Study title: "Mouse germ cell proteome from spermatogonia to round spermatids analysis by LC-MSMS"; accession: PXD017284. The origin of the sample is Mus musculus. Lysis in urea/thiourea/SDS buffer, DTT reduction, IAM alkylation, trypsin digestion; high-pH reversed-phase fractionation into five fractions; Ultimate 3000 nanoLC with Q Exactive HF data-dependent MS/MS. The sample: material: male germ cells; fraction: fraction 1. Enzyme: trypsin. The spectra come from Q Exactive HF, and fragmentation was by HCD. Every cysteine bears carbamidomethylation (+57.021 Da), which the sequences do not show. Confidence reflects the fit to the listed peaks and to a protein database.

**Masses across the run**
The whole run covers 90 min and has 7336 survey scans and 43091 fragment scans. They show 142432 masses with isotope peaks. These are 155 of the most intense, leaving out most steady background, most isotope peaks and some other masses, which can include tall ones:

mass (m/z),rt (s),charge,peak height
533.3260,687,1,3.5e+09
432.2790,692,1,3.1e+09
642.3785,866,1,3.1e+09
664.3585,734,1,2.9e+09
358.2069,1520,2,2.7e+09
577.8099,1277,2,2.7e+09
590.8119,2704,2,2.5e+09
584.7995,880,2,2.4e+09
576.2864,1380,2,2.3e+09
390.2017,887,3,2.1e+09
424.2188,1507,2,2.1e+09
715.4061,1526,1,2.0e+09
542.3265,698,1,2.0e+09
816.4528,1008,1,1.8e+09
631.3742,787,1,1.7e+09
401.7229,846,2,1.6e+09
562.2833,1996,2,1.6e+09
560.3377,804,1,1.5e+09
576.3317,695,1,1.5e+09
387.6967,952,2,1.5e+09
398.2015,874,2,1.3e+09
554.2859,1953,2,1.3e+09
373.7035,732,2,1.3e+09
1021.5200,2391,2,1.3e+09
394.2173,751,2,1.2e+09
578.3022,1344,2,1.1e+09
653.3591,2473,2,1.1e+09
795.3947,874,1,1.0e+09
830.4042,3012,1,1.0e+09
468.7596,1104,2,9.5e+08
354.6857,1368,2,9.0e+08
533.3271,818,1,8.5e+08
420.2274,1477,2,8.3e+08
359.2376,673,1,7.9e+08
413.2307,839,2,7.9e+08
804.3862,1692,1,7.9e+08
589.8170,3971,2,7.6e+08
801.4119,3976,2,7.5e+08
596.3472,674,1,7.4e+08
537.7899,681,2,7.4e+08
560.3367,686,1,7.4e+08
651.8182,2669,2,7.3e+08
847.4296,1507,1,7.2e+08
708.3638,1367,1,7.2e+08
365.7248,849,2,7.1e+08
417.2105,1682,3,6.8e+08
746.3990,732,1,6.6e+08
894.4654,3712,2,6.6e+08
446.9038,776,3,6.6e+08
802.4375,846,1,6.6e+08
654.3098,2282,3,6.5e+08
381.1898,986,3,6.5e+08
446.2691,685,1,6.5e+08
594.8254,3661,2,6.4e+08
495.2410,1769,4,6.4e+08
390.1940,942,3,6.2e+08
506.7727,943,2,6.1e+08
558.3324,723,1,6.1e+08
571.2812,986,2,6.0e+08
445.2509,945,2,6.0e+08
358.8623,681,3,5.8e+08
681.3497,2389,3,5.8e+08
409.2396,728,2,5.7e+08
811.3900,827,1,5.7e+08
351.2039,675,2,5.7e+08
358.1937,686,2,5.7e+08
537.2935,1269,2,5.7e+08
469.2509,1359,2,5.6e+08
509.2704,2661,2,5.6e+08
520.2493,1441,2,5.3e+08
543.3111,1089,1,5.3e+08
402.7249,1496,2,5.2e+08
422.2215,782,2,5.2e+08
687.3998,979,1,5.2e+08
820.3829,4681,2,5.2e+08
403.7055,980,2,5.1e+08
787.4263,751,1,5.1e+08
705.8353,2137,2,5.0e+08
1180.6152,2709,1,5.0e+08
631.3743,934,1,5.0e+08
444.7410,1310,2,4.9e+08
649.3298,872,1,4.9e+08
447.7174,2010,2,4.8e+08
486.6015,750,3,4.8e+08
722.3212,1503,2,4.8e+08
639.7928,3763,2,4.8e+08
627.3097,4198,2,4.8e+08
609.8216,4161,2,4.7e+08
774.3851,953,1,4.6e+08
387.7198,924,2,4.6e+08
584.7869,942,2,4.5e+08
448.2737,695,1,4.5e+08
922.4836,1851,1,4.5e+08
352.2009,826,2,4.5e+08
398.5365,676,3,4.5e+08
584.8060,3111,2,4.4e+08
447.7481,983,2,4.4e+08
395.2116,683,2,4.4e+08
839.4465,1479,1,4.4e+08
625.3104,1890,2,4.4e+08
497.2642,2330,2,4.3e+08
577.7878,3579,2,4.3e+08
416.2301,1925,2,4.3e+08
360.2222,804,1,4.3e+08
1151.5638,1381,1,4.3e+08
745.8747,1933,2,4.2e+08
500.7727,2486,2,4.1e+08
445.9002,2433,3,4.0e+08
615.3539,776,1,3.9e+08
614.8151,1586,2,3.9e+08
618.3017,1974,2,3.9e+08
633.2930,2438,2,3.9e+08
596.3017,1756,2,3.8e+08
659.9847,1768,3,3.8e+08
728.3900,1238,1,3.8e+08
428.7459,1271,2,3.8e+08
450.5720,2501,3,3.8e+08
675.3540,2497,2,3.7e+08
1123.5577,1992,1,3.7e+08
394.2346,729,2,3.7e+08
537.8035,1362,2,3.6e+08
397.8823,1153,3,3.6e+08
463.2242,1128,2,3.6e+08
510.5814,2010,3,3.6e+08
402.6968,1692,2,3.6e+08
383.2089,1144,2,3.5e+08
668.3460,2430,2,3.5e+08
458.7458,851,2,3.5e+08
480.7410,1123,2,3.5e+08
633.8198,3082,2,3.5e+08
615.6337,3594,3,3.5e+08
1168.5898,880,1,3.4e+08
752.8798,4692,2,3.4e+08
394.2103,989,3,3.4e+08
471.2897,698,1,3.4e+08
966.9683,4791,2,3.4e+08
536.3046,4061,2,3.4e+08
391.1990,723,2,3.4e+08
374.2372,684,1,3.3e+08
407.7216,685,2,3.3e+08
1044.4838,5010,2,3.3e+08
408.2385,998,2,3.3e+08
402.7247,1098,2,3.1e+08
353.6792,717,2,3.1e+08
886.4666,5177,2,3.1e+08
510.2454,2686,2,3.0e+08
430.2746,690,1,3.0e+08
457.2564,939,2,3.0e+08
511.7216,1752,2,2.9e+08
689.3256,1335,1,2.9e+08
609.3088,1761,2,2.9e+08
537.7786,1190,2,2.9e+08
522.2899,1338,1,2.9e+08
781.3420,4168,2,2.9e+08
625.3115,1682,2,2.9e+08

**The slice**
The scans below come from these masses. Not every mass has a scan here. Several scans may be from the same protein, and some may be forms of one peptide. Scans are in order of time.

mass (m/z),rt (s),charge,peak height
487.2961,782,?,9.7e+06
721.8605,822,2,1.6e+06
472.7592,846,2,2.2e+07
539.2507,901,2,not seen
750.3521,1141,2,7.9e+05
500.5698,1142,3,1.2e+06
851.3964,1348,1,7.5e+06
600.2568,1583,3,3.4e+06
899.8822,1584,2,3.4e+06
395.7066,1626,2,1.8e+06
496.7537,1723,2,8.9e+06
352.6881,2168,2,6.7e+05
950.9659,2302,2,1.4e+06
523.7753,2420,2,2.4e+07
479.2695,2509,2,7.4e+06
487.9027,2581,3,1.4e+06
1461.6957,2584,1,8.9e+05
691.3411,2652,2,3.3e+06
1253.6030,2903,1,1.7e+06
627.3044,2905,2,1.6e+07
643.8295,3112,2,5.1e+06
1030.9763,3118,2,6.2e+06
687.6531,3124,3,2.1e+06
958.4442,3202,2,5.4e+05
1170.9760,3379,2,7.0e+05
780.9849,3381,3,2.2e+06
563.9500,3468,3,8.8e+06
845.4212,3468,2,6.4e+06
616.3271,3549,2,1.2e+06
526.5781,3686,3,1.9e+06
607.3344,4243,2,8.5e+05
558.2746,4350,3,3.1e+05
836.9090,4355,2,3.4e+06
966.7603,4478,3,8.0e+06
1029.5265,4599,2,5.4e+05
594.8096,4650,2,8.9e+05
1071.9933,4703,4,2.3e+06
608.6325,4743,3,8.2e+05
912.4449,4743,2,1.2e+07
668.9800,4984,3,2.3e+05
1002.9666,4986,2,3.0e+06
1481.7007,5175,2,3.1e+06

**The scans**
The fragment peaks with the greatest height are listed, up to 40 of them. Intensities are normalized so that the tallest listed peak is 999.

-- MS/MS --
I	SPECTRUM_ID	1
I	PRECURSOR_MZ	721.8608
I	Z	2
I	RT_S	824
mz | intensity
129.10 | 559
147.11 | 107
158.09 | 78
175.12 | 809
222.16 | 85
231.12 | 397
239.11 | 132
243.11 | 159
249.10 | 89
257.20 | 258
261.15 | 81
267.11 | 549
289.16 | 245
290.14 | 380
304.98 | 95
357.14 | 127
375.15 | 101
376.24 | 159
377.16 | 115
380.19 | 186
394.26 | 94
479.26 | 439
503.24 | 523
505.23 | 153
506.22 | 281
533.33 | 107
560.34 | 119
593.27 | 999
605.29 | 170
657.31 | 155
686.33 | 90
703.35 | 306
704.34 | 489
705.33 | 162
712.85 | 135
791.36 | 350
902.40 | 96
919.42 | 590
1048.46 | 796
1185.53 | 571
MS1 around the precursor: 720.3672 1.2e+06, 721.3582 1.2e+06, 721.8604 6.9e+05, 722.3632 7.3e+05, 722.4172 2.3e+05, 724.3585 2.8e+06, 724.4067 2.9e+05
Candidate: KKHEQWVSEDR with an M+1 precursor - 0.99
Peak identities: 593.27 = y9^2+, 175.12 = y1, 1048.46 = y8, 919.42 = y7, 1185.53 = y9, 267.11 = int(HE), 290.14 = y2, 791.36 = y6, 506.22 = y4, 257.20 = b2, 605.29 = y5, 376.24 = b3-H2O, 657.31 = y10^2+, 712.85 = p-NH3^2+, 239.11 = int(HE-CO), 902.40 = y7-NH3, 394.26 = b3, 249.10 = int(HE-H2O), 158.09 = y1-NH3

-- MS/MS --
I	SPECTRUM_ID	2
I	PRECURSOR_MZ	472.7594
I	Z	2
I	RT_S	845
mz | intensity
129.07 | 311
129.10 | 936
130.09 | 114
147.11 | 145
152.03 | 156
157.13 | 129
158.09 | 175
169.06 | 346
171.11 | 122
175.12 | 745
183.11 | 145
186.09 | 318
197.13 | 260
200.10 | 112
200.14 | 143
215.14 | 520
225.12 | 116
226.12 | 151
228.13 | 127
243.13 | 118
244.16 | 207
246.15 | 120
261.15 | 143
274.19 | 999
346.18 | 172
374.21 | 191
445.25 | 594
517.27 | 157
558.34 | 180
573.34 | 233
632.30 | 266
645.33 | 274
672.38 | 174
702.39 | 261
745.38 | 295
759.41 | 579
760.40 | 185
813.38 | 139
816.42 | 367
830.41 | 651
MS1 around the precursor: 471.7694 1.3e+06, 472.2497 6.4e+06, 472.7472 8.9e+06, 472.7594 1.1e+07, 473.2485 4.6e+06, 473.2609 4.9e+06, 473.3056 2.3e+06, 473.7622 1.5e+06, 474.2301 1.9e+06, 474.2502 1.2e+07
Candidate: KAINDLDR - 0.95
Peak identities: 175.12 = y1, 816.42 = y7, 745.38 = y6, 632.30 = y5, 158.09 = y1-NH3, 183.11 = b2-NH3, 200.14 = b2

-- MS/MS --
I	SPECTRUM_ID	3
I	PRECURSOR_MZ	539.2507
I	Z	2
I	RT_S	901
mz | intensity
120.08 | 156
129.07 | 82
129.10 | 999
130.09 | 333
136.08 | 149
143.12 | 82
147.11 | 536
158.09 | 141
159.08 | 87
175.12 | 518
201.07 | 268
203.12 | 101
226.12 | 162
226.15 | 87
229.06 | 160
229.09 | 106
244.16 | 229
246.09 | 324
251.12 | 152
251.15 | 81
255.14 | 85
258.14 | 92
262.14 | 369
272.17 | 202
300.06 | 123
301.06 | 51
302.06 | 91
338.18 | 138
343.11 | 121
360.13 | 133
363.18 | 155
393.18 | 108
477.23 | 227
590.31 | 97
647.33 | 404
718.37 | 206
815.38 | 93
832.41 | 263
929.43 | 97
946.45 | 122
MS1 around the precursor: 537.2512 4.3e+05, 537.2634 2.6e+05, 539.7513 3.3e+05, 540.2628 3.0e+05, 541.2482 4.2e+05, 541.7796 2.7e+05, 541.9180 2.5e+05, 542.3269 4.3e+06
Candidate: MNNAGLNSEK - 0.99
Peak identities: 129.10 = y1-H2O, 147.11 = y1, 647.33 = y6, 130.09 = y1-NH3, 246.09 = b2, 832.41 = y8, 477.23 = y4, 718.37 = y7, 229.06 = b2-NH3, 363.18 = y3, 360.13 = b3, 946.45 = y9, 343.11 = b3-NH3, 229.09 = int(NN), 590.31 = y5, 929.43 = y9-NH3, 815.38 = y8-NH3, 258.14 = y2-H2O, 129.07 = int(AG)

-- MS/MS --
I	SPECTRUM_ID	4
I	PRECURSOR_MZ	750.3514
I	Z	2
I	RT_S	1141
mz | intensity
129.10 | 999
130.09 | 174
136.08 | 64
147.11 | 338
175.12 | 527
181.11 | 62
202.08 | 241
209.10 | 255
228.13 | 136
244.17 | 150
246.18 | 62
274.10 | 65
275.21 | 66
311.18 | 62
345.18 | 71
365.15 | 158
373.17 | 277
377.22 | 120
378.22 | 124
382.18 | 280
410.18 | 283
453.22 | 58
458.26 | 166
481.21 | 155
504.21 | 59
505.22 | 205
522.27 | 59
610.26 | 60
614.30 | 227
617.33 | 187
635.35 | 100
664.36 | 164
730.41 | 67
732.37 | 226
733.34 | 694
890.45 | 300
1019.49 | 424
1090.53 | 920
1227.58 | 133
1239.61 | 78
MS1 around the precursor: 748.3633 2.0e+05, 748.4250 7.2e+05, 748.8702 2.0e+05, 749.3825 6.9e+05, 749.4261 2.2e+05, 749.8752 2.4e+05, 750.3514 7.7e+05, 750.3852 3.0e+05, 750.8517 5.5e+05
Candidate: SNAHAECLSQVQR - 0.99
Peak identities: 1090.53 = y9, 175.12 = y1, 1019.49 = y8, 890.45 = y7, 410.18 = b4, 382.18 = a4, 209.10 = int(AH), 202.08 = b2, 614.30 = y10^2+, 617.33 = y5, 481.21 = b5, 228.13 = int(QV), 1227.58 = y10, 730.41 = y6, 181.11 = int(AH-CO), 610.26 = b6, 453.22 = a5

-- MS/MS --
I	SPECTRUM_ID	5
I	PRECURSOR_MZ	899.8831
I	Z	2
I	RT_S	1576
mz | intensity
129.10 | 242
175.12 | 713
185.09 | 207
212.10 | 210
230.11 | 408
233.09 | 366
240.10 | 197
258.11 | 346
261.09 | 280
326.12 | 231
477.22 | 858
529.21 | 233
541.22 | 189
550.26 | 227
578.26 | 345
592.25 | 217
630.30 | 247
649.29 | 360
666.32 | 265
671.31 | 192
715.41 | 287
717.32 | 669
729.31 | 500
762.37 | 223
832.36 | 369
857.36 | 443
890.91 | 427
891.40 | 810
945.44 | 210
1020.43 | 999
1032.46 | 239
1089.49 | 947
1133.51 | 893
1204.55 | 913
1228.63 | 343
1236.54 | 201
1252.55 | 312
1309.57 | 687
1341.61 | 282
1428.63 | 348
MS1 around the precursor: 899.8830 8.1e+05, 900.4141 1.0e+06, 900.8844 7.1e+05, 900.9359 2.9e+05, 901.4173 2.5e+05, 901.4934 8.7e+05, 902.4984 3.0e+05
Candidate: EMTQGYGSLDSGSSSHR - 0.99
Peak identities: 1089.49 = y11, 175.12 = y1, 1309.57 = y13, 717.32 = y7, 832.36 = y8, 233.09 = a2, 1252.55 = y12, 261.09 = b2, 630.30 = y6, 1032.46 = y10, 529.21 = b5-H2O, 945.44 = y9

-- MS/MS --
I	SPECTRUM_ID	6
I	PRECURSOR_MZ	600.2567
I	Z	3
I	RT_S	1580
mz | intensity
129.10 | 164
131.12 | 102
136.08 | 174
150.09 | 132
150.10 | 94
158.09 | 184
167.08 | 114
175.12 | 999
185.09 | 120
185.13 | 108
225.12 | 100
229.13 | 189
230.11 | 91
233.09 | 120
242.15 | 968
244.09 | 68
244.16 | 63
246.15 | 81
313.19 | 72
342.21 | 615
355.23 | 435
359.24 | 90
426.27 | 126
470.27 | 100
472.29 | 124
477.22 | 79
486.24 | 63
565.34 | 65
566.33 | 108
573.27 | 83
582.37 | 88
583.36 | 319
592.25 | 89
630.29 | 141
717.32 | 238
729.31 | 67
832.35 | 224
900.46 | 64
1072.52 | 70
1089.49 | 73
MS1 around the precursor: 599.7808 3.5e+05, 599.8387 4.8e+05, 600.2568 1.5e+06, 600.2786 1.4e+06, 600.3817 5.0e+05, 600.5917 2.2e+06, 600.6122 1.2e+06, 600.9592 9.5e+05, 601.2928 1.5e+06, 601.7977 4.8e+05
Same neutral mass as scan 5, in a different charge state and at about the same time. Recurring here: scan 5's y1, y6, y7, y8 and y11.
Candidate: EMTQGYGSLDSGSSSHR - 0.90
Peak identities: 175.12 = y1, 717.32 = y7, 832.35 = y8, 158.09 = y1-NH3, 136.08 = imm(Y), 630.29 = y6, 233.09 = a2, 573.27 = y5, 1089.49 = y11, 486.24 = y4

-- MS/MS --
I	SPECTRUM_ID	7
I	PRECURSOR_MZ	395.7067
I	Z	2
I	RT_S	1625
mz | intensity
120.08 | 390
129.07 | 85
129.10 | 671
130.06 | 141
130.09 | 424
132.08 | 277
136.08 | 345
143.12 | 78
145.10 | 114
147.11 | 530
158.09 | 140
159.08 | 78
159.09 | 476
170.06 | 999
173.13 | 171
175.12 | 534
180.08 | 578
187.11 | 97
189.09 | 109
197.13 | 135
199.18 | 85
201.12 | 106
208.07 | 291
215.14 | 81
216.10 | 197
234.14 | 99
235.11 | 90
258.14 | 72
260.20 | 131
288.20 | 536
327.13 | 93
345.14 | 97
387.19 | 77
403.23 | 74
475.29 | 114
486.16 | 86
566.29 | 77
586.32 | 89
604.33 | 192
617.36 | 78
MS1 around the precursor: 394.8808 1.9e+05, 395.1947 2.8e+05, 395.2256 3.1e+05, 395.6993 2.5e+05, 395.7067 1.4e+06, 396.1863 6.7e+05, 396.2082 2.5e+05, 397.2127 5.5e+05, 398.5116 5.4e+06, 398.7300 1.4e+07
Candidate: no confident match

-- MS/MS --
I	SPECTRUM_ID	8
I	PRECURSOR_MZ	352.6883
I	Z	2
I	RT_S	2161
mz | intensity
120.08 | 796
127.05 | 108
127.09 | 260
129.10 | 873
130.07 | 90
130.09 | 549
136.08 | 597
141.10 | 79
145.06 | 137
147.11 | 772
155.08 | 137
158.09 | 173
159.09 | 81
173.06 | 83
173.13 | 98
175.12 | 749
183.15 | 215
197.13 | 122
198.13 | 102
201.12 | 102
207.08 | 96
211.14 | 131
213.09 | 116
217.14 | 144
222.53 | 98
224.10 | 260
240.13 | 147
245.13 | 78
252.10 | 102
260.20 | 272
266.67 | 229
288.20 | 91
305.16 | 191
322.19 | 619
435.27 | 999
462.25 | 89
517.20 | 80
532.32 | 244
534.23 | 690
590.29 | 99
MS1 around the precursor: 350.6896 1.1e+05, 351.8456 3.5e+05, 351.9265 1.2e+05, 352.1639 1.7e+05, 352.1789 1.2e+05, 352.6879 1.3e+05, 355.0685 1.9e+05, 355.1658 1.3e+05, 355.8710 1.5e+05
Candidate: unknown

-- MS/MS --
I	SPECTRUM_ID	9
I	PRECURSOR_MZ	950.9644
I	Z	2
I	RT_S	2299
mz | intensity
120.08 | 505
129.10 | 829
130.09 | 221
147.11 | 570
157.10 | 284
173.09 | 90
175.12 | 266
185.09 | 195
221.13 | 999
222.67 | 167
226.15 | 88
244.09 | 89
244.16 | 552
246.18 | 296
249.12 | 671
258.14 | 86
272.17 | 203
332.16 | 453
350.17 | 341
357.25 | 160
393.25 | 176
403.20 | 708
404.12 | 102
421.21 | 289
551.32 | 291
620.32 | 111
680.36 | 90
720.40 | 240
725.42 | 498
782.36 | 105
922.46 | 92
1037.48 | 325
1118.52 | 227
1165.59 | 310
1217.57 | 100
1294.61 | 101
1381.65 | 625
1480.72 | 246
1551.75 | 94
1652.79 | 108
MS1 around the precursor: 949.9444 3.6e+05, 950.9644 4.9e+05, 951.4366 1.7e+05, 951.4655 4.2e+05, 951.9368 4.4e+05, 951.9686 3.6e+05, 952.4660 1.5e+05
Candidate: TFTAVSEKDNQEGTFVK - 0.99
Peak identities: 221.13 = a2, 129.10 = y1-H2O, 403.20 = b4-H2O, 249.12 = b2, 1381.65 = y12, 147.11 = y1, 120.08 = imm(F), 332.16 = b3-H2O, 350.17 = b3, 1037.48 = y9, 1165.59 = y10, 246.18 = y2, 551.32 = y5, 421.21 = b4, 1480.72 = y13, 130.09 = y1-NH3, 393.25 = y3, 1652.79 = y15, 1294.61 = y11, 1551.75 = y14, 922.46 = y8, 680.36 = y6, 173.09 = int(TA), 258.14 = int(EK)

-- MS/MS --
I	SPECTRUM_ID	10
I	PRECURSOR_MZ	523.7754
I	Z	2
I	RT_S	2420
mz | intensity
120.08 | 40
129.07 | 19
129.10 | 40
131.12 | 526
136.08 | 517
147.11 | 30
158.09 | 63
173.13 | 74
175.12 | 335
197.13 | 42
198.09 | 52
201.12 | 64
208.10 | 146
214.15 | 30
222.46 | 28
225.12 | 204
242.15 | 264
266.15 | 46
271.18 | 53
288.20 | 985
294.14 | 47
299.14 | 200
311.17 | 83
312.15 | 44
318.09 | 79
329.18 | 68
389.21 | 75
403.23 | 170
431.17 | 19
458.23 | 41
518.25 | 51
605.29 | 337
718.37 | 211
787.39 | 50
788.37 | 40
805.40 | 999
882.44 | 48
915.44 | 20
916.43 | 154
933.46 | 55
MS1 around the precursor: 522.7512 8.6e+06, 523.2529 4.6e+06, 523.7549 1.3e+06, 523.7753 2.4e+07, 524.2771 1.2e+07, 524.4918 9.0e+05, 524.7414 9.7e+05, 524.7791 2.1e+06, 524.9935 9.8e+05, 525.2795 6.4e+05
Candidate: LQSLSDDLR - 0.99
Peak identities: 805.40 = y7, 288.20 = y2, 605.29 = y5, 175.12 = y1, 242.15 = b2, 718.37 = y6, 225.12 = b2-NH3, 403.23 = y3, 916.43 = y8-NH3, 311.17 = b3-H2O, 318.09 = int(SDD), 173.13 = int(SL-CO), 329.18 = b3, 201.12 = int(SL), 158.09 = y1-NH3, 933.46 = y8, 271.18 = y2-NH3, 518.25 = y4, 787.39 = y7-H2O, 294.14 = y5-H2O^2+, 312.15 = b3-NH3, 458.23 = y8-H2O^2+, 788.37 = y7-NH3, 214.15 = a2, 915.44 = y8-H2O, 431.17 = int(LSDD)

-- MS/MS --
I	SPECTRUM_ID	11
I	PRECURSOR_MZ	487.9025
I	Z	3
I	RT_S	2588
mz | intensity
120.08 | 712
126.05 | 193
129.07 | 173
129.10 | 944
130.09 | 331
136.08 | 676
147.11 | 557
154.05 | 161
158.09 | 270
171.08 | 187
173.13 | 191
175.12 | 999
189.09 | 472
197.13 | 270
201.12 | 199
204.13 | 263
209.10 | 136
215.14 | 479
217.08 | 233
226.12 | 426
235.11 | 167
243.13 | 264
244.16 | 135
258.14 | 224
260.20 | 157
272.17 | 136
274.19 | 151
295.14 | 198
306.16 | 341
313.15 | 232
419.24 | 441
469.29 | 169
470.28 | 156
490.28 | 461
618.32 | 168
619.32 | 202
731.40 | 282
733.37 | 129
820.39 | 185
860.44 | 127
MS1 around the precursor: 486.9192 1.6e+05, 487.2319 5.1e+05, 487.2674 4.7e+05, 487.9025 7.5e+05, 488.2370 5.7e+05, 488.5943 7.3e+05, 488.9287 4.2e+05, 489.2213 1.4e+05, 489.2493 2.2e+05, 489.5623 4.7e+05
Candidate: SEPQSLSNEALMR - 0.99
Peak identities: 175.12 = y1, 189.09 = a2, 490.28 = y4, 419.24 = y3, 306.16 = y2, 158.09 = y1-NH3, 217.08 = b2, 313.15 = int(PQS), 619.32 = y5, 295.14 = int(PQS-H2O), 820.39 = y7, 733.37 = y6

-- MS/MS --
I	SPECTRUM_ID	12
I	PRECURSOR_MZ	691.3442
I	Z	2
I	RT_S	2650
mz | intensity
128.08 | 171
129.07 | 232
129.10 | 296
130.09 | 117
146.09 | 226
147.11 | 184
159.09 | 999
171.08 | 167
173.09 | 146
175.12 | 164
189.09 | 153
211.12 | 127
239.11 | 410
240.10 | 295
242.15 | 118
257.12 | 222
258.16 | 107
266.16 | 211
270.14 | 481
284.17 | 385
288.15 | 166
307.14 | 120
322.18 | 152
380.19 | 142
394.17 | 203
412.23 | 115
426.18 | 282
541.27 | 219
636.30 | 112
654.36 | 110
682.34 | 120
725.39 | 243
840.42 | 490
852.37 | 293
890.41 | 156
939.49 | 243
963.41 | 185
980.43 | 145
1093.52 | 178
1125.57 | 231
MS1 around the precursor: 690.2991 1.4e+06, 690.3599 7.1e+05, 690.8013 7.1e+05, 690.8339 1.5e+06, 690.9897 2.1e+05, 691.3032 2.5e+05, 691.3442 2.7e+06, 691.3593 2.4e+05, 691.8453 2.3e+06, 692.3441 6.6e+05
Candidate: QQWVDAIEQHK - 0.99
Peak identities: 159.09 = imm(W), 840.42 = y7, 239.11 = b2-H2O, 284.17 = y2, 129.10 = y1-H2O, 240.10 = b2-NH3, 426.18 = b3-NH3, 939.49 = y8, 725.39 = y6, 1125.57 = y9, 257.12 = b2, 541.27 = y4, 266.16 = y2-H2O, 147.11 = y1, 682.34 = p-H2O^2+, 130.09 = y1-NH3, 412.23 = y3, 654.36 = y5

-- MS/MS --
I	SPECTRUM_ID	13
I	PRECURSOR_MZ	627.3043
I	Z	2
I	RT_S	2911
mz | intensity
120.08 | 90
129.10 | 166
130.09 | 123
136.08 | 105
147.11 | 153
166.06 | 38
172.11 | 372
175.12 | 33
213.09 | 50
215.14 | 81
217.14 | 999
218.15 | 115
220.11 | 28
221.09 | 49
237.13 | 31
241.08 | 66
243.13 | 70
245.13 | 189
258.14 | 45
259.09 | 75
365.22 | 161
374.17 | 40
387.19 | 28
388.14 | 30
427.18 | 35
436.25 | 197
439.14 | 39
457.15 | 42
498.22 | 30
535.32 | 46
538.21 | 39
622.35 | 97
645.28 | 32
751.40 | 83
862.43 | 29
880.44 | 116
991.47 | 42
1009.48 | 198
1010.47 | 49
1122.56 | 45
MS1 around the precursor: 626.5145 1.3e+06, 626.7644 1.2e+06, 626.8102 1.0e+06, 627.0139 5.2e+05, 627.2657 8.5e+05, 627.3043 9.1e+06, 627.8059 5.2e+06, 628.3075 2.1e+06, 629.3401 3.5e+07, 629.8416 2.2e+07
Candidate: MLEEESVAFAK - 0.99
Peak identities: 217.14 = a2, 1009.48 = y9, 436.25 = y4, 245.13 = b2, 129.10 = y1-H2O, 365.22 = y3, 147.11 = y1, 130.09 = y1-NH3, 880.44 = y8, 218.15 = y2, 622.35 = y6, 120.08 = imm(F), 751.40 = y7, 215.14 = int(LE-CO), 259.09 = int(EE), 243.13 = int(LE), 241.08 = int(EE-H2O), 535.32 = y5, 1122.56 = y10, 258.14 = int(SVA), 991.47 = y9-H2O, 374.17 = b3, 388.14 = int(EEE), 862.43 = y8-H2O

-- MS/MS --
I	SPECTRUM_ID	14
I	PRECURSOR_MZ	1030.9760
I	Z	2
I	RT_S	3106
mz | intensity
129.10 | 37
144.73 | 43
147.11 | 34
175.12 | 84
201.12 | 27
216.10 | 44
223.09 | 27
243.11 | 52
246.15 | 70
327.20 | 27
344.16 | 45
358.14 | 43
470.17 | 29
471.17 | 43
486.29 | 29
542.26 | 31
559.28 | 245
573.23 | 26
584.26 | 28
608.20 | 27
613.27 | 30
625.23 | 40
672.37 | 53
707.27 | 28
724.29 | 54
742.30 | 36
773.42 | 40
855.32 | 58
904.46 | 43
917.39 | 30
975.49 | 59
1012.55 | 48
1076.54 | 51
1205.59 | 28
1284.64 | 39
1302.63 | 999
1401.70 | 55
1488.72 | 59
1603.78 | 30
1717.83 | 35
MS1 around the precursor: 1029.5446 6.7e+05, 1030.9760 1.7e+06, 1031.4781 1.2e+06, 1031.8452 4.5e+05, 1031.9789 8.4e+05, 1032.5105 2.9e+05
Candidate: TNQNDSVPETAMTLPSEAR - 0.99
Peak identities: 1302.63 = y12, 559.28 = y5, 175.12 = y1, 246.15 = y2, 1488.72 = y14, 975.49 = y9, 1401.70 = y13, 672.37 = y6, 243.11 = int(NQ), 1076.54 = y10, 344.16 = b3, 216.10 = b2, 358.14 = int(QND), 904.46 = y8, 773.42 = y7, 1284.64 = y12-H2O, 742.30 = b7-NH3, 1717.83 = y16, 542.26 = y5-NH3, 1603.78 = y15, 1205.59 = y11, 573.23 = b5

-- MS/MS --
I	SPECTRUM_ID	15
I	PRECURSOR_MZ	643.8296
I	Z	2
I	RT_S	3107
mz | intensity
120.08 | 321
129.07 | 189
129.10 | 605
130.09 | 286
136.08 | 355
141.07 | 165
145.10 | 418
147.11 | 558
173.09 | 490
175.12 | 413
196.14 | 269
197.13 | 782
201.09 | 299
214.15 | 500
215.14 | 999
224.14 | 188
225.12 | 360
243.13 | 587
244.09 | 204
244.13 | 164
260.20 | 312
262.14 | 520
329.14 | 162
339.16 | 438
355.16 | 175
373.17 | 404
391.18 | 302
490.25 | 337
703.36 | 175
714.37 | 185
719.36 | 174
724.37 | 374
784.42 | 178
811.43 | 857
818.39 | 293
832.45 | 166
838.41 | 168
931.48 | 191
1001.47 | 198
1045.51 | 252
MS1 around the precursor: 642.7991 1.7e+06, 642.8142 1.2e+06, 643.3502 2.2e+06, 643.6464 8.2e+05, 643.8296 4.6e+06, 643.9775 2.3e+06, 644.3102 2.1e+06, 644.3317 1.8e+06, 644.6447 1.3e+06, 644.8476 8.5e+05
Candidate: QLNLDNVVEDK - 0.99
Peak identities: 129.10 = y1-H2O, 147.11 = y1, 262.14 = y2, 214.15 = a2, 339.16 = b3-NH3, 373.17 = y3-H2O, 225.12 = b2-NH3, 490.25 = y4, 391.18 = y3, 818.39 = y7, 130.09 = y1-NH3, 1045.51 = y9, 931.48 = y8, 224.14 = b2-H2O, 703.36 = y6, 244.13 = y2-H2O, 329.14 = int(DNV)

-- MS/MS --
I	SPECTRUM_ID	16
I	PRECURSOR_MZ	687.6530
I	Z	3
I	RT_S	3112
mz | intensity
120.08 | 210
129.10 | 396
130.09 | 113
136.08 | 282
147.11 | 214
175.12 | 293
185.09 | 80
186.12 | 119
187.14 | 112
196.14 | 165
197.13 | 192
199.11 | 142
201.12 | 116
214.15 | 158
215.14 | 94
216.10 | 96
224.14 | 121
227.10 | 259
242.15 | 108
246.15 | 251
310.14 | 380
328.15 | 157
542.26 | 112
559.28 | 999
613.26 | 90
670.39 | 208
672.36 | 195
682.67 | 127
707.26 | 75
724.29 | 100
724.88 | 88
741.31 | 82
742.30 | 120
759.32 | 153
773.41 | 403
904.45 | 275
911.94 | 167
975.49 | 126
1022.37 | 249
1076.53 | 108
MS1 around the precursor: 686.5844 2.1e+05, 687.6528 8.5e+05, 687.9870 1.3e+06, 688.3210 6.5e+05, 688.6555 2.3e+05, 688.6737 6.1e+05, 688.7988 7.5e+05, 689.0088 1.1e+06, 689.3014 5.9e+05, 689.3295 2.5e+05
Same neutral mass as scan 14, in a different charge state and at about the same time. The peaks in common include scan 14's y1, y2, y5, y6, y7, y8, y9 and y10.
Candidate: TNQNDSVPETAMTLPSEAR - 0.99
Peak identities: 559.28 = y5, 773.41 = y7, 310.14 = int(PET-H2O), 175.12 = y1, 904.45 = y8, 227.10 = int(PE), 246.15 = y2, 672.36 = y6, 197.13 = int(VP), 328.15 = int(PET), 759.32 = b7, 199.11 = int(PE-CO), 975.49 = y9, 742.30 = b7-NH3, 187.14 = int(TL-CO), 542.26 = y5-NH3, 1076.53 = y10, 216.10 = b2, 215.14 = int(TL), 741.31 = b7-H2O, 185.09 = int(PS)

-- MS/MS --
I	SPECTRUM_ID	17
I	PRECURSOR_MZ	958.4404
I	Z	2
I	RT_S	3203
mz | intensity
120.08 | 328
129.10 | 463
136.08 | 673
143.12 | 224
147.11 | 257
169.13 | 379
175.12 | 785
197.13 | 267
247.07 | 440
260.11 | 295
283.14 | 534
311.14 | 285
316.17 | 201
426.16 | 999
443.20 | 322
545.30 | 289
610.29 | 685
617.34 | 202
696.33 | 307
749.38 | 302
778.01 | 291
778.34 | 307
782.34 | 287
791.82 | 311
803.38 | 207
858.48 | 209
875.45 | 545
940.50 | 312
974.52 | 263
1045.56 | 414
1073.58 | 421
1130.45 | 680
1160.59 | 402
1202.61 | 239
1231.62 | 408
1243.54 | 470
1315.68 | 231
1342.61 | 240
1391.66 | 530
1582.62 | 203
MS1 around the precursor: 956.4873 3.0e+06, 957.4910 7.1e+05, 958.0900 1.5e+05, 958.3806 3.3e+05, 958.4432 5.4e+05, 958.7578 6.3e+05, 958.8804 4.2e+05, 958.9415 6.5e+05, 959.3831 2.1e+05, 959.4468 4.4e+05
Candidate: YFDVCADAVSKDELQR - 0.99
Peak identities: 426.16 = b3, 175.12 = y1, 136.08 = imm(Y), 875.45 = y7, 283.14 = a2, 1391.66 = y12, 1045.56 = y9, 1231.62 = y11, 1160.59 = y10, 120.08 = imm(F), 696.33 = y12^2+, 260.11 = int(VC), 545.30 = y4, 311.14 = b2, 974.52 = y8, 803.38 = y14^2+

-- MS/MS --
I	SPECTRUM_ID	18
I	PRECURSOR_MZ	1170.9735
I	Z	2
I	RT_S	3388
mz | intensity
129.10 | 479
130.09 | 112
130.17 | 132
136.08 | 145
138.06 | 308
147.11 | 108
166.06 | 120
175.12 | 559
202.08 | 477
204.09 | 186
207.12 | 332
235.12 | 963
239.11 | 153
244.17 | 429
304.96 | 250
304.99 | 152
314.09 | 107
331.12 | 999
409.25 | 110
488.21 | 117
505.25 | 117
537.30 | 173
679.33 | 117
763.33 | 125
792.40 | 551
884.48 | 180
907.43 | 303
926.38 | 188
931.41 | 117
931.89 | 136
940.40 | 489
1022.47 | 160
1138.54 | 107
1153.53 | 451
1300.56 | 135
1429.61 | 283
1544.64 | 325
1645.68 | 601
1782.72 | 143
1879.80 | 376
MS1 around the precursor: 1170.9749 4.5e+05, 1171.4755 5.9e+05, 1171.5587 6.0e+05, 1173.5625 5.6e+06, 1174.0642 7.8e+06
Candidate: SNEMPHTDEFMDDSTVCGIR - 0.99
Peak identities: 331.12 = b3, 235.12 = int(PH), 1645.68 = y14, 175.12 = y1, 792.40 = y7, 940.40 = y16^2+, 202.08 = b2, 1879.80 = y16, 207.12 = int(PH-CO), 1544.64 = y13, 907.43 = y8, 1429.61 = y12, 239.11 = int(HT), 1782.72 = y15, 931.89 = y16-NH3^2+, 1300.56 = y11, 505.25 = y4, 314.09 = b3-NH3

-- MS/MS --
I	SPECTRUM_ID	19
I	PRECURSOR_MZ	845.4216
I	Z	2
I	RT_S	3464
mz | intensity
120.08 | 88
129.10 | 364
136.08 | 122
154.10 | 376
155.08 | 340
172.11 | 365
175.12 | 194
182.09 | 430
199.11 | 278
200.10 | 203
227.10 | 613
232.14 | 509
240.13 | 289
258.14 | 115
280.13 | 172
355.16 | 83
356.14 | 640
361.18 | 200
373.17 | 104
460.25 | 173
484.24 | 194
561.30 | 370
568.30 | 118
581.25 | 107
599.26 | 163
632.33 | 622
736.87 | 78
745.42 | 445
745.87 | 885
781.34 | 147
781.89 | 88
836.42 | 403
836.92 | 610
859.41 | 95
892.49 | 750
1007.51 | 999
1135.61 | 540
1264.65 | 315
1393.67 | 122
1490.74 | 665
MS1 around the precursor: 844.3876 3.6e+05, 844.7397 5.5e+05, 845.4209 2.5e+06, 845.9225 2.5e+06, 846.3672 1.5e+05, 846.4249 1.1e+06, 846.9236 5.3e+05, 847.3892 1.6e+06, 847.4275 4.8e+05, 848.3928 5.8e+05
Candidate: QAPEEKDFLATVEGR - 0.99
Peak identities: 1007.51 = y9, 745.87 = y13^2+, 892.49 = y8, 1490.74 = y13, 356.14 = int(PEE), 632.33 = y6, 227.10 = int(PE), 836.92 = p-NH3^2+, 1135.61 = y10, 232.14 = y2, 745.42 = y7, 182.09 = b2-H2O, 836.42 = p-H2O^2+, 561.30 = y5, 172.11 = a2, 1264.65 = y11, 240.13 = int(EK-H2O), 199.11 = int(PE-CO), 200.10 = b2, 361.18 = y3, 484.24 = int(PEEK), 175.12 = y1, 460.25 = y4, 280.13 = b3-NH3, 599.26 = int(PEEKD), 781.34 = b7-NH3, 568.30 = y10^2+, 258.14 = int(EK), 373.17 = int(EKD), 120.08 = imm(F), 355.16 = int(EKD-H2O), 736.87 = y13-H2O^2+

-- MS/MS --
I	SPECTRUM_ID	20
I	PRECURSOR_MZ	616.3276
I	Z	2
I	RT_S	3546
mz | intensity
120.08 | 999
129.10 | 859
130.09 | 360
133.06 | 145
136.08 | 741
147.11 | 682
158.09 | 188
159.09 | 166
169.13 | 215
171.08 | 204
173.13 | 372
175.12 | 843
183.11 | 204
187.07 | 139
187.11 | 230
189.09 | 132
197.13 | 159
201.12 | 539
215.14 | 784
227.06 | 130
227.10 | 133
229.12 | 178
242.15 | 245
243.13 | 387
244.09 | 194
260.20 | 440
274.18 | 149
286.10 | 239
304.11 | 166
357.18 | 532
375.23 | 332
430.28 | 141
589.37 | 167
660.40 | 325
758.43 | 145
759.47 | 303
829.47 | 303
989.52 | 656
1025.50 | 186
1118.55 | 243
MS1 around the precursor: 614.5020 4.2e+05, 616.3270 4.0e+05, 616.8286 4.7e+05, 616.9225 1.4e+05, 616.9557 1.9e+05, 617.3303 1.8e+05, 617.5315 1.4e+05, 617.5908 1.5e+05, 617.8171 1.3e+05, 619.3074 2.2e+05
Candidate: STDVAELEVLR - 0.99
Peak identities: 175.12 = y1, 829.47 = y7, 286.10 = b3-H2O, 171.08 = b2-H2O, 158.09 = y1-NH3, 304.11 = b3, 758.43 = y6, 189.09 = b2

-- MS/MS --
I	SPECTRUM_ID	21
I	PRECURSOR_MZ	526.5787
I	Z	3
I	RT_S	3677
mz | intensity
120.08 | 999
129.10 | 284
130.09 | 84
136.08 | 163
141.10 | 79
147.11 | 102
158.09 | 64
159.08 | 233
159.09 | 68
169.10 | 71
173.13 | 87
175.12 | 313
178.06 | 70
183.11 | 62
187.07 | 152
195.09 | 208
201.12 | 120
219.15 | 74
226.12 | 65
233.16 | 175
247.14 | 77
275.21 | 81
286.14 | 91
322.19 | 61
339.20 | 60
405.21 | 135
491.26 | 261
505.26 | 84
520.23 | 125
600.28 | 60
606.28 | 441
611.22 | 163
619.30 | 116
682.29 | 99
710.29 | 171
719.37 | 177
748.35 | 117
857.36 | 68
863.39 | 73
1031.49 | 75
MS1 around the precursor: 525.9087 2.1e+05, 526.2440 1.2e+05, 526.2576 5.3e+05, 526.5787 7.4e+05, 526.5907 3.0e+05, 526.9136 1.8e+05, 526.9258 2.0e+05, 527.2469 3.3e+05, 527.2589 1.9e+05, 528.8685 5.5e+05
Candidate: TPLQCVMEVDTER - 0.99
Peak identities: 175.12 = y1, 405.21 = y3, 520.23 = y4, 748.35 = y6, 619.30 = y5, 158.09 = y1-NH3, 600.28 = b5

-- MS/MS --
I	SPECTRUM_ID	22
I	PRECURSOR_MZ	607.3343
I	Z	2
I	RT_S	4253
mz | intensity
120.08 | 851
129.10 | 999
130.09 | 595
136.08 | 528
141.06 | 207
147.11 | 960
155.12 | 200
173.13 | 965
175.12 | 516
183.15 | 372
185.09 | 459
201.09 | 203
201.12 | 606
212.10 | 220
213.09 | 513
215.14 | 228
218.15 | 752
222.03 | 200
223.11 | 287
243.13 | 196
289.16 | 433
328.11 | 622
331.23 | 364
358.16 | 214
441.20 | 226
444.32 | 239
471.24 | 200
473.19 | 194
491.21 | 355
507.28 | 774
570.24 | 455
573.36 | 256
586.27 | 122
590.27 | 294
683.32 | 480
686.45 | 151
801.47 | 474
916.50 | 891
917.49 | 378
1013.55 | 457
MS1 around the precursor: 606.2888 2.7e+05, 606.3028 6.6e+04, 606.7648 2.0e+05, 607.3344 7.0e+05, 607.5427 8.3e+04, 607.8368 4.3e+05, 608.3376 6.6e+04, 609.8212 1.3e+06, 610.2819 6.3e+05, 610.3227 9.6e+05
Candidate: LSPDDLELLAK - 0.99
Peak identities: 129.10 = y1-H2O, 173.13 = a2, 147.11 = y1, 916.50 = y8, 507.28 = y9^2+, 218.15 = y2, 328.11 = int(PDD), 201.12 = b2, 130.09 = y1-NH3, 213.09 = int(PD), 683.32 = int(PDDLEL), 801.47 = y7, 185.09 = int(SP), 1013.55 = y9, 570.24 = int(PDDLE), 331.23 = y3, 573.36 = y5, 444.32 = y4, 215.14 = int(LE-CO), 441.20 = int(PDDL), 358.16 = int(DLE), 471.24 = int(DLEL), 243.13 = int(LE), 473.19 = int(DDLE), 686.45 = y6

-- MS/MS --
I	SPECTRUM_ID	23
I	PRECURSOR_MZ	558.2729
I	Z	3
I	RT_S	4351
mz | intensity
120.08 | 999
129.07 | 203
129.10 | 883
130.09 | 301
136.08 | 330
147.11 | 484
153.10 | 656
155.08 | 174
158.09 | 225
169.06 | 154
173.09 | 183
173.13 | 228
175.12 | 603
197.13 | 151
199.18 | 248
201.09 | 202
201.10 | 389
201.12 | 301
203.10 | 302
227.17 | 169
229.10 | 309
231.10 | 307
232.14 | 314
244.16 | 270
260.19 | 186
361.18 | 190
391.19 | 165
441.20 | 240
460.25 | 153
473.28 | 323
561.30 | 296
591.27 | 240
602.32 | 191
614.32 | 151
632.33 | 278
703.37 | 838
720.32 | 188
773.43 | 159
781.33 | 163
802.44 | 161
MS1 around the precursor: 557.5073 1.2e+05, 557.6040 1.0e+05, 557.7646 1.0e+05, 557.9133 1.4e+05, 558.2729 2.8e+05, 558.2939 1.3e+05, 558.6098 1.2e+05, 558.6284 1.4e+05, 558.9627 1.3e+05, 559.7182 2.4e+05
Relative to scan 19, the neutral mass is about 17.03 Da lighter. The peaks in common include that scan's y1, y2, y3, y4, y5 and y6.
Candidate: [-17.0265]-QAPEEKDFLATVEGR - 0.99
Peak identities: 120.08 = imm(F), 175.12 = y1, 232.14 = y2, 561.30 = y5, 632.33 = y6, 158.09 = y1-NH3, 361.18 = y3, 155.08 = a2, 781.33 = b7, 460.25 = y4, 614.32 = y6-H2O

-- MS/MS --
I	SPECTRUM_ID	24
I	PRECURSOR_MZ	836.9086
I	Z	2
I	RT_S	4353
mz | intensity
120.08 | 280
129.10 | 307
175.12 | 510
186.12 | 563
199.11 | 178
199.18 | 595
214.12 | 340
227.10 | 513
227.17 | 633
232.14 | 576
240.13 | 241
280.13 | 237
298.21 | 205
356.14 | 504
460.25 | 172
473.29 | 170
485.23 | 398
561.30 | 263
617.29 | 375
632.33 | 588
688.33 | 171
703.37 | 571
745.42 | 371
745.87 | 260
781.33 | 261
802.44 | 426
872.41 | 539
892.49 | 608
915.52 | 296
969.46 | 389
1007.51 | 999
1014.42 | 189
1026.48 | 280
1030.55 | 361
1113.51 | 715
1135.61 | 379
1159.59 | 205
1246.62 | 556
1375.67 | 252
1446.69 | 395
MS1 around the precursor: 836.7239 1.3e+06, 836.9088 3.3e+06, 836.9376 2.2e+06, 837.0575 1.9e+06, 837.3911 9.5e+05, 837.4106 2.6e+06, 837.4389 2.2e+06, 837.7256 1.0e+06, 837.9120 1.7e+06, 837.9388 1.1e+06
Same neutral mass as scan 23, in a different charge state and at about the same time. Recurring here: that scan's b7, y1, y2, y4, y5 and y6.
Candidate: [-17.0265]-QAPEEKDFLATVEGR - 0.99
Peak identities: 1007.51 = y9, 892.49 = y8, 632.33 = y6, 232.14 = y2, 175.12 = y1, 356.14 = int(PEE), 1135.61 = y10, 745.42 = y7, 120.08 = imm(F), 561.30 = y5, 781.33 = b7, 745.87 = y13^2+, 1375.67 = y12-H2O, 280.13 = b3, 460.25 = y4

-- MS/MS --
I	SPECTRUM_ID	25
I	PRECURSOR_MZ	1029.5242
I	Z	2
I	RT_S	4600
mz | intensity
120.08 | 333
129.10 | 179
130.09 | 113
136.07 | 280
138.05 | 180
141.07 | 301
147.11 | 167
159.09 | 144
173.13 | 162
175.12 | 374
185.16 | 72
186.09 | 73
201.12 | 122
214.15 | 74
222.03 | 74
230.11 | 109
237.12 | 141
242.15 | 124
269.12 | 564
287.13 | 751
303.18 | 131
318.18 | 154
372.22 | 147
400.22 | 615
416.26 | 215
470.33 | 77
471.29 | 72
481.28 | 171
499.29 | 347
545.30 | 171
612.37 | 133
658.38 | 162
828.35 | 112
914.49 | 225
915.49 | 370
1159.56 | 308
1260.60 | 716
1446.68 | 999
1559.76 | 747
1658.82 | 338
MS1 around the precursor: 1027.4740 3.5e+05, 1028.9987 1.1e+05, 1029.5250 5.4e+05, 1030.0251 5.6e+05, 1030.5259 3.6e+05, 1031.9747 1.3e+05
Candidate: GTQIVLWTEDQELELQR - 0.99
Peak identities: 1446.68 = y11, 287.13 = b3, 1559.76 = y12, 1260.60 = y10, 400.22 = b4, 269.12 = b3-H2O, 175.12 = y1, 915.49 = y7, 499.29 = b5, 1658.82 = y13, 1159.56 = y9, 141.07 = b2-H2O, 416.26 = y3, 481.28 = b5-H2O, 545.30 = y4, 658.38 = y5, 372.22 = a4, 159.09 = imm(W), 612.37 = b6, 303.18 = y2, 242.15 = int(QI), 230.11 = int(TQ), 214.15 = int(QI-CO), 471.29 = a5

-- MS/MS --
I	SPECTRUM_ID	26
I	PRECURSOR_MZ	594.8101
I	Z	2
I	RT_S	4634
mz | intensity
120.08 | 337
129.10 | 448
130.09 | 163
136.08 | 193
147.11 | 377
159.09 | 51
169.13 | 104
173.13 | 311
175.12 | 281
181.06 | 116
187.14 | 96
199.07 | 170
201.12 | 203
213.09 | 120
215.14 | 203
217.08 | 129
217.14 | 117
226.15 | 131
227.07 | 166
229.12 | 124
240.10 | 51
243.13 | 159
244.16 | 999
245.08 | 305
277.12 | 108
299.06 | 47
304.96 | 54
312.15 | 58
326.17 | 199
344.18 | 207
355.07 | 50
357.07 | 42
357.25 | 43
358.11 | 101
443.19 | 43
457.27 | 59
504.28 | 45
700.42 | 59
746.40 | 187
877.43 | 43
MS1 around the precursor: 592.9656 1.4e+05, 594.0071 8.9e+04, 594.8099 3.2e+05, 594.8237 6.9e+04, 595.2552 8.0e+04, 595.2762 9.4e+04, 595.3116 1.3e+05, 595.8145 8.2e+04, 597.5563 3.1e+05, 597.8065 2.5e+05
Candidate: EDMLETLIPK - 0.99
Peak identities: 244.16 = y2, 129.10 = y1-H2O, 147.11 = y1, 245.08 = b2, 344.18 = int(LET), 326.17 = int(LET-H2O), 227.07 = b2-H2O, 130.09 = y1-NH3, 226.15 = y2-H2O, 217.08 = a2, 358.11 = b3-H2O, 700.42 = y6, 457.27 = int(LETL), 357.25 = y3

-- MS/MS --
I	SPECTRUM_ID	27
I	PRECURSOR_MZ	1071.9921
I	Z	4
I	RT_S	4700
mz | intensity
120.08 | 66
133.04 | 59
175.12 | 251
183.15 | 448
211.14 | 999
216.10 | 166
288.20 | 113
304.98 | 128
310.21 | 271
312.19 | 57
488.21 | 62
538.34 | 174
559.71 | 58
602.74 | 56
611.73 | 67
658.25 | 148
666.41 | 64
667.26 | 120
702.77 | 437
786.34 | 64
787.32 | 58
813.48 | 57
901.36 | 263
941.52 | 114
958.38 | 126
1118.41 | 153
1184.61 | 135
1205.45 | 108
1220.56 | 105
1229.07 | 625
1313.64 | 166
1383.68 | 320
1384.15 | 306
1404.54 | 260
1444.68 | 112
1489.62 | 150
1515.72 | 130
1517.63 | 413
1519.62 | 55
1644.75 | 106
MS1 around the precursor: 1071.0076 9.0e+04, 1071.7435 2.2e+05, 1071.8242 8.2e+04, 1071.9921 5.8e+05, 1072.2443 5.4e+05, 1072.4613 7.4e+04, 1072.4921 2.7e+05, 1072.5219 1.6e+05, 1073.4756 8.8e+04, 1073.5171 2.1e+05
Candidate: AANDREEDGCSQAIPLVPLTEENEEAMENEQFQHLLR with an M+2 precursor - 0.99
Peak identities: 211.14 = int(IP), 1229.07 = y20^2+, 183.15 = int(IP-CO), 702.77 = b13^2+, 1517.63 = b14, 1383.68 = y23^2+, 310.21 = int(PLV), 901.36 = b8, 1404.54 = b13, 175.12 = y1, 538.34 = y4, 216.10 = int(SQ), 1313.64 = y10, 1118.41 = b10, 1489.62 = a14, 658.25 = b12-H2O^2+, 1184.61 = y9, 1515.72 = y12, 958.38 = b9, 667.26 = b12^2+, 941.52 = y7, 288.20 = y2, 1444.68 = y11, 1205.45 = b11, 1220.56 = y20-NH3^2+, 120.08 = imm(F), 786.34 = b7, 666.41 = y5, 133.04 = imm(C(cam)), 559.71 = b10^2+, 312.19 = int(PLT), 813.48 = y6

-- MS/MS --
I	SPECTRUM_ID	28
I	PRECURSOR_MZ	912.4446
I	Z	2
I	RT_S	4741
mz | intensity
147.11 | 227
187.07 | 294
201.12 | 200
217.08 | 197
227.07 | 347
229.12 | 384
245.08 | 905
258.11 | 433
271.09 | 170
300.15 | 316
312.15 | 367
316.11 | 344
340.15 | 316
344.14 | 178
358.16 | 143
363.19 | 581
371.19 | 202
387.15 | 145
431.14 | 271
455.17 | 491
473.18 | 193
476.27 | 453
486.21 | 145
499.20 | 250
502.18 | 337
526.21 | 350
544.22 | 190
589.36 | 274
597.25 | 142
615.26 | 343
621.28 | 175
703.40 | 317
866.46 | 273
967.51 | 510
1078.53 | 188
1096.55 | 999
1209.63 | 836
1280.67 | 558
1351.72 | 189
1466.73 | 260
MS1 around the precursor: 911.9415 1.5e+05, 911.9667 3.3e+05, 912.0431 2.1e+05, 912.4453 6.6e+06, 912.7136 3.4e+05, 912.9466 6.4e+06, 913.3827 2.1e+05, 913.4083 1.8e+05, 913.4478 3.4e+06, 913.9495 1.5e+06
Candidate: EDIDAAIETYNLLSEK - 0.99
Peak identities: 1096.55 = y9, 245.08 = b2, 1209.63 = y10, 363.19 = y3, 1280.67 = y11, 967.51 = y8, 455.17 = b4-H2O, 476.27 = y4, 258.11 = int(DAA), 229.12 = int(DI), 526.21 = b5-H2O, 227.07 = b2-H2O, 615.26 = b6, 703.40 = y6, 300.15 = int(IDA), 340.15 = b3-H2O, 187.07 = int(DA), 589.36 = y5, 866.46 = y7, 1466.73 = y13, 147.11 = y1, 371.19 = int(IDAA), 201.12 = int(LS), 217.08 = a2, 473.18 = b4, 544.22 = b5, 1351.72 = y12, 1078.53 = y9-H2O, 344.14 = int(DID), 358.16 = b3, 597.25 = b6-H2O

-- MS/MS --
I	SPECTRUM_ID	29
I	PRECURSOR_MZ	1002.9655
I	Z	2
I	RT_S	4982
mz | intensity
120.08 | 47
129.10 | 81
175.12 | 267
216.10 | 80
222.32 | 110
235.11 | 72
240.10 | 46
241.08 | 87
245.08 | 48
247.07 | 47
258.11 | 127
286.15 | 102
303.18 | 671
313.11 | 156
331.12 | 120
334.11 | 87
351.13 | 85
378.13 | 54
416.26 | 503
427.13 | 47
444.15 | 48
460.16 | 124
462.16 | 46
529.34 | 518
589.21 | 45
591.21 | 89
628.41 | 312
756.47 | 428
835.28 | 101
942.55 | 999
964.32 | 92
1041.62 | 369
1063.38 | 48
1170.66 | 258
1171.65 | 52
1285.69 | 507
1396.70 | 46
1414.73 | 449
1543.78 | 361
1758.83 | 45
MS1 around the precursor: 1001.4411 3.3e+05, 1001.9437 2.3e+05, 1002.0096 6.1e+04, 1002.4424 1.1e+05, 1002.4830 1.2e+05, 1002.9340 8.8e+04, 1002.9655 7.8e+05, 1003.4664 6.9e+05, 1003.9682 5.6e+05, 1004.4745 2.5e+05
Candidate: MN[+0.9840]SQEEDEVWQVIIGAR - 0.98
Peak identities: 942.55 = y8, 303.18 = y3, 529.34 = y5, 1285.69 = y11, 416.26 = y4, 1414.73 = y12, 756.47 = y7, 1041.62 = y9, 1543.78 = y13, 628.41 = y6, 175.12 = y1, 1170.66 = y10, 313.11 = int(N[+0.9840]SQ-H2O), 258.11 = int(QE), 460.16 = int(N[+0.9840]SQE), 331.12 = int(N[+0.9840]SQ), 286.15 = y3-NH3, 835.28 = b7, 964.32 = b8, 591.21 = b5, 334.11 = b3, 216.10 = int(SQ), 444.15 = b4-H2O, 245.08 = int(ED), 1063.38 = b9, 247.07 = b2, 240.10 = int(QE-H2O), 462.16 = b4

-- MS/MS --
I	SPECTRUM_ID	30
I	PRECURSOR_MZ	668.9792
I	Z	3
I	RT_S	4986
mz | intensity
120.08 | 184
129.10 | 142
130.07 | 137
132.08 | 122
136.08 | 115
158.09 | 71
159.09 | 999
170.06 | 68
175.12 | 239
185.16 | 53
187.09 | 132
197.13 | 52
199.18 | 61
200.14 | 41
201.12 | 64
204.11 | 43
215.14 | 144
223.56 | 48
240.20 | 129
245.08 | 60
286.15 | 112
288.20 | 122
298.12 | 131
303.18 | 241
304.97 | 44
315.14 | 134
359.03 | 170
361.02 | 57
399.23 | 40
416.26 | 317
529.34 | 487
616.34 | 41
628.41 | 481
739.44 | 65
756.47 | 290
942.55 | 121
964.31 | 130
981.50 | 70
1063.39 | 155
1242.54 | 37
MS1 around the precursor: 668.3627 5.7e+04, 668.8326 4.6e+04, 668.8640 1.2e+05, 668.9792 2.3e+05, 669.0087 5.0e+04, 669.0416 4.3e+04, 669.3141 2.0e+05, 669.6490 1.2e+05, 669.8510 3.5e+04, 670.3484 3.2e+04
The same neutral mass as scan 29, at another charge and at about the same time. Shared peaks include that scan's b9, y1, y3, y4, y5, y6, y7 and y8.
Candidate: MN[+0.9840]SQEEDEVWQVIIGAR - 0.90
Peak identities: 159.09 = imm(W), 529.34 = y5, 628.41 = y6, 416.26 = y4, 756.47 = y7, 303.18 = y3, 175.12 = y1, 1063.39 = b9, 315.14 = int(WQ), 964.31 = b8, 942.55 = y8, 286.15 = y3-NH3, 158.09 = y1-NH3, 739.44 = y7-NH3, 245.08 = int(ED), 399.23 = y4-NH3

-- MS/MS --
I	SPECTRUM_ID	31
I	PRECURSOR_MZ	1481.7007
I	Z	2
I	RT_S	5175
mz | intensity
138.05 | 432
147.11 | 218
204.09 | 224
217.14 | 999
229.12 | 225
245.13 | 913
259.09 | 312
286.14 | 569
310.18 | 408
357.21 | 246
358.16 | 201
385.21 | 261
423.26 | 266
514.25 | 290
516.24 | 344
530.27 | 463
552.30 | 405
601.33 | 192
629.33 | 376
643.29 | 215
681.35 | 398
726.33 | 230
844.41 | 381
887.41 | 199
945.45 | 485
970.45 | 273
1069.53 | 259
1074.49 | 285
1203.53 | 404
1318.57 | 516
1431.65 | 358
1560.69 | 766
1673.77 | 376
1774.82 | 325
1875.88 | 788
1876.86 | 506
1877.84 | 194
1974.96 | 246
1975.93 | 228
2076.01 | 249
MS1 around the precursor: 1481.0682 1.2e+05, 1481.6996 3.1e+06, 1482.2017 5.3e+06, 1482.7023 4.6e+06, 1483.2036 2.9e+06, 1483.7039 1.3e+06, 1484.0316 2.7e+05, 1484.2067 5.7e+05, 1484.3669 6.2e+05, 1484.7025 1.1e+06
Candidate: MILGDVEETVTTIEIDEETYEEIYK - 0.99
Peak identities: 217.14 = a2, 245.13 = b2, 1875.88 = y15, 1560.69 = y12, 286.14 = int(LGD), 1318.57 = y10, 945.45 = y7, 530.27 = b5, 310.18 = y2, 552.30 = y4, 1203.53 = y9, 681.35 = y5, 844.41 = y6, 1673.77 = y13, 629.33 = b6, 1431.65 = y11, 1774.82 = y14, 259.09 = int(EE), 1074.49 = y8, 970.45 = b9-H2O, 423.26 = y3, 385.21 = int(LGDV), 1069.53 = b10-H2O, 2076.01 = y17, 1974.96 = y16, 229.12 = int(VE), 147.11 = y1, 358.16 = int(VEE), 887.41 = b8, 601.33 = a6

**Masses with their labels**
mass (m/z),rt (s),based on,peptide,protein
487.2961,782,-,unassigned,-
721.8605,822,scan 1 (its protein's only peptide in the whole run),KKHEQWVSEDR with an M+1 precursor,Bub1 (rests on one peptide)
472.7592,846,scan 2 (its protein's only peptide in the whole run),KAINDLDR,Syt7 (or a close relative) (rests on one peptide)
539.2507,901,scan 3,MNNAGLNSEK,Blmh
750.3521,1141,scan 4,SNAHAECLSQVQR,Orc4
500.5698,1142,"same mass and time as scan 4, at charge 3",SNAHAECLSQVQR,Orc4
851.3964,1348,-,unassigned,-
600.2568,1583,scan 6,EMTQGYGSLDSGSSSHR,Timeless
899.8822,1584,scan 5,EMTQGYGSLDSGSSSHR,Timeless
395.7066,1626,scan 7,unassigned,-
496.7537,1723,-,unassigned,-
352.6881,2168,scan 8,unassigned,-
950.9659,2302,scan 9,TFTAVSEKDNQEGTFVK,Blmh
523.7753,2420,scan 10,LQSLSDDLR,Lrrc40
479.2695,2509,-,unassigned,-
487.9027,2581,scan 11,SEPQSLSNEALMR,Diablo
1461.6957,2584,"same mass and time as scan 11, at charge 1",SEPQSLSNEALMR,Diablo
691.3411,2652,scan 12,QQWVDAIEQHK,Cert1
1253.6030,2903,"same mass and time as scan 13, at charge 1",MLEEESVAFAK,Septin10
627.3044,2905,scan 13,MLEEESVAFAK,Septin10
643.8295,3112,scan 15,QLNLDNVVEDK,Orc4
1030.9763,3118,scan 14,TNQNDSVPETAMTLPSEAR,Lrrc40
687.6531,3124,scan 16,TNQNDSVPETAMTLPSEAR,Lrrc40
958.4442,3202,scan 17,YFDVCADAVSKDELQR,Cert1
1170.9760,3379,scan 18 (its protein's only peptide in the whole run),SNEMPHTDEFMDDSTVCGIR,Bub1 (rests on one peptide)
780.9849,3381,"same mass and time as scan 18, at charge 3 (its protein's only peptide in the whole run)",SNEMPHTDEFMDDSTVCGIR,Bub1 (rests on one peptide)
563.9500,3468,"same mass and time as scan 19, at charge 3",QAPEEKDFLATVEGR,Gpkow
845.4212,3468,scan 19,QAPEEKDFLATVEGR,Gpkow
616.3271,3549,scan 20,STDVAELEVLR,Timeless
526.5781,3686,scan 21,TPLQCVMEVDTER,Abcf2
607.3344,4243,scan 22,LSPDDLELLAK,Evi5
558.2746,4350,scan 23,[-17.0265]-QAPEEKDFLATVEGR,Gpkow
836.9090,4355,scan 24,[-17.0265]-QAPEEKDFLATVEGR,Gpkow
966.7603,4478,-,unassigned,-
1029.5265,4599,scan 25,GTQIVLWTEDQELELQR,Timeless
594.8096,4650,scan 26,EDMLETLIPK,Gpkow
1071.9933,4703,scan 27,AANDREEDGCSQAIPLVPLTEENEEAMENEQFQHLLR with an M+2 precursor,Timeless
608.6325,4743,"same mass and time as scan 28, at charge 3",EDIDAAIETYNLLSEK,Rrm1
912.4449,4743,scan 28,EDIDAAIETYNLLSEK,Rrm1
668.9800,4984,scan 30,MN[+0.9840]SQEEDEVWQVIIGAR,Diablo
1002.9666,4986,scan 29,MN[+0.9840]SQEEDEVWQVIIGAR,Diablo
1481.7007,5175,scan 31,MILGDVEETVTTIEIDEETYEEIYK,Lsm3

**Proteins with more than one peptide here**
- Scans 1 and 18: 2 peptides of Mitotic checkpoint serine/threonine-protein kinase BUB1 (Bub1, O08901). These scans cover residues 262-272 and 552-571 of its 1058 residues.
- Scans 3 and 9: 2 peptides of Bleomycin hydrolase (Blmh, Q8R016). These scans cover residues 1-10 and 375-391 of its 455 residues.
- Scans 4 and 15: 2 peptides of Origin recognition complex subunit 4 (Orc4, O88708). These scans cover residues 8-20 and 114-124 of its 433 residues.
- Scans 5, 6, 20, 25 and 27: 4 peptides of Protein timeless homolog (Timeless, Q9R1X4). These scans cover residues 247-257, 796-812, 878-894 and 1026-1062 of its 1197 residues.
- Scans 10, 14 and 16: 2 peptides of Leucine-rich repeat-containing protein 40 (Lrrc40, Q9CRC8). These scans cover residues 94-102 and 374-392 of its 602 residues.
- Scans 11, 29 and 30: 2 peptides of Diablo IAP-binding mitochondrial protein (Diablo, Q9JIQ3). These scans cover residues 61-73 and 122-138 of its 237 residues.
- Scans 12 and 17: 2 peptides of Ceramide transfer protein (Cert1, Q9EQG9). These scans cover residues 106-116 and 181-196 of its 624 residues.
- Scans 19, 23, 24 and 26: 2 peptides of G-patch domain and KOW motifs-containing protein (Gpkow, Q56A08). These scans cover residues 39-53 and 419-428 of its 488 residues.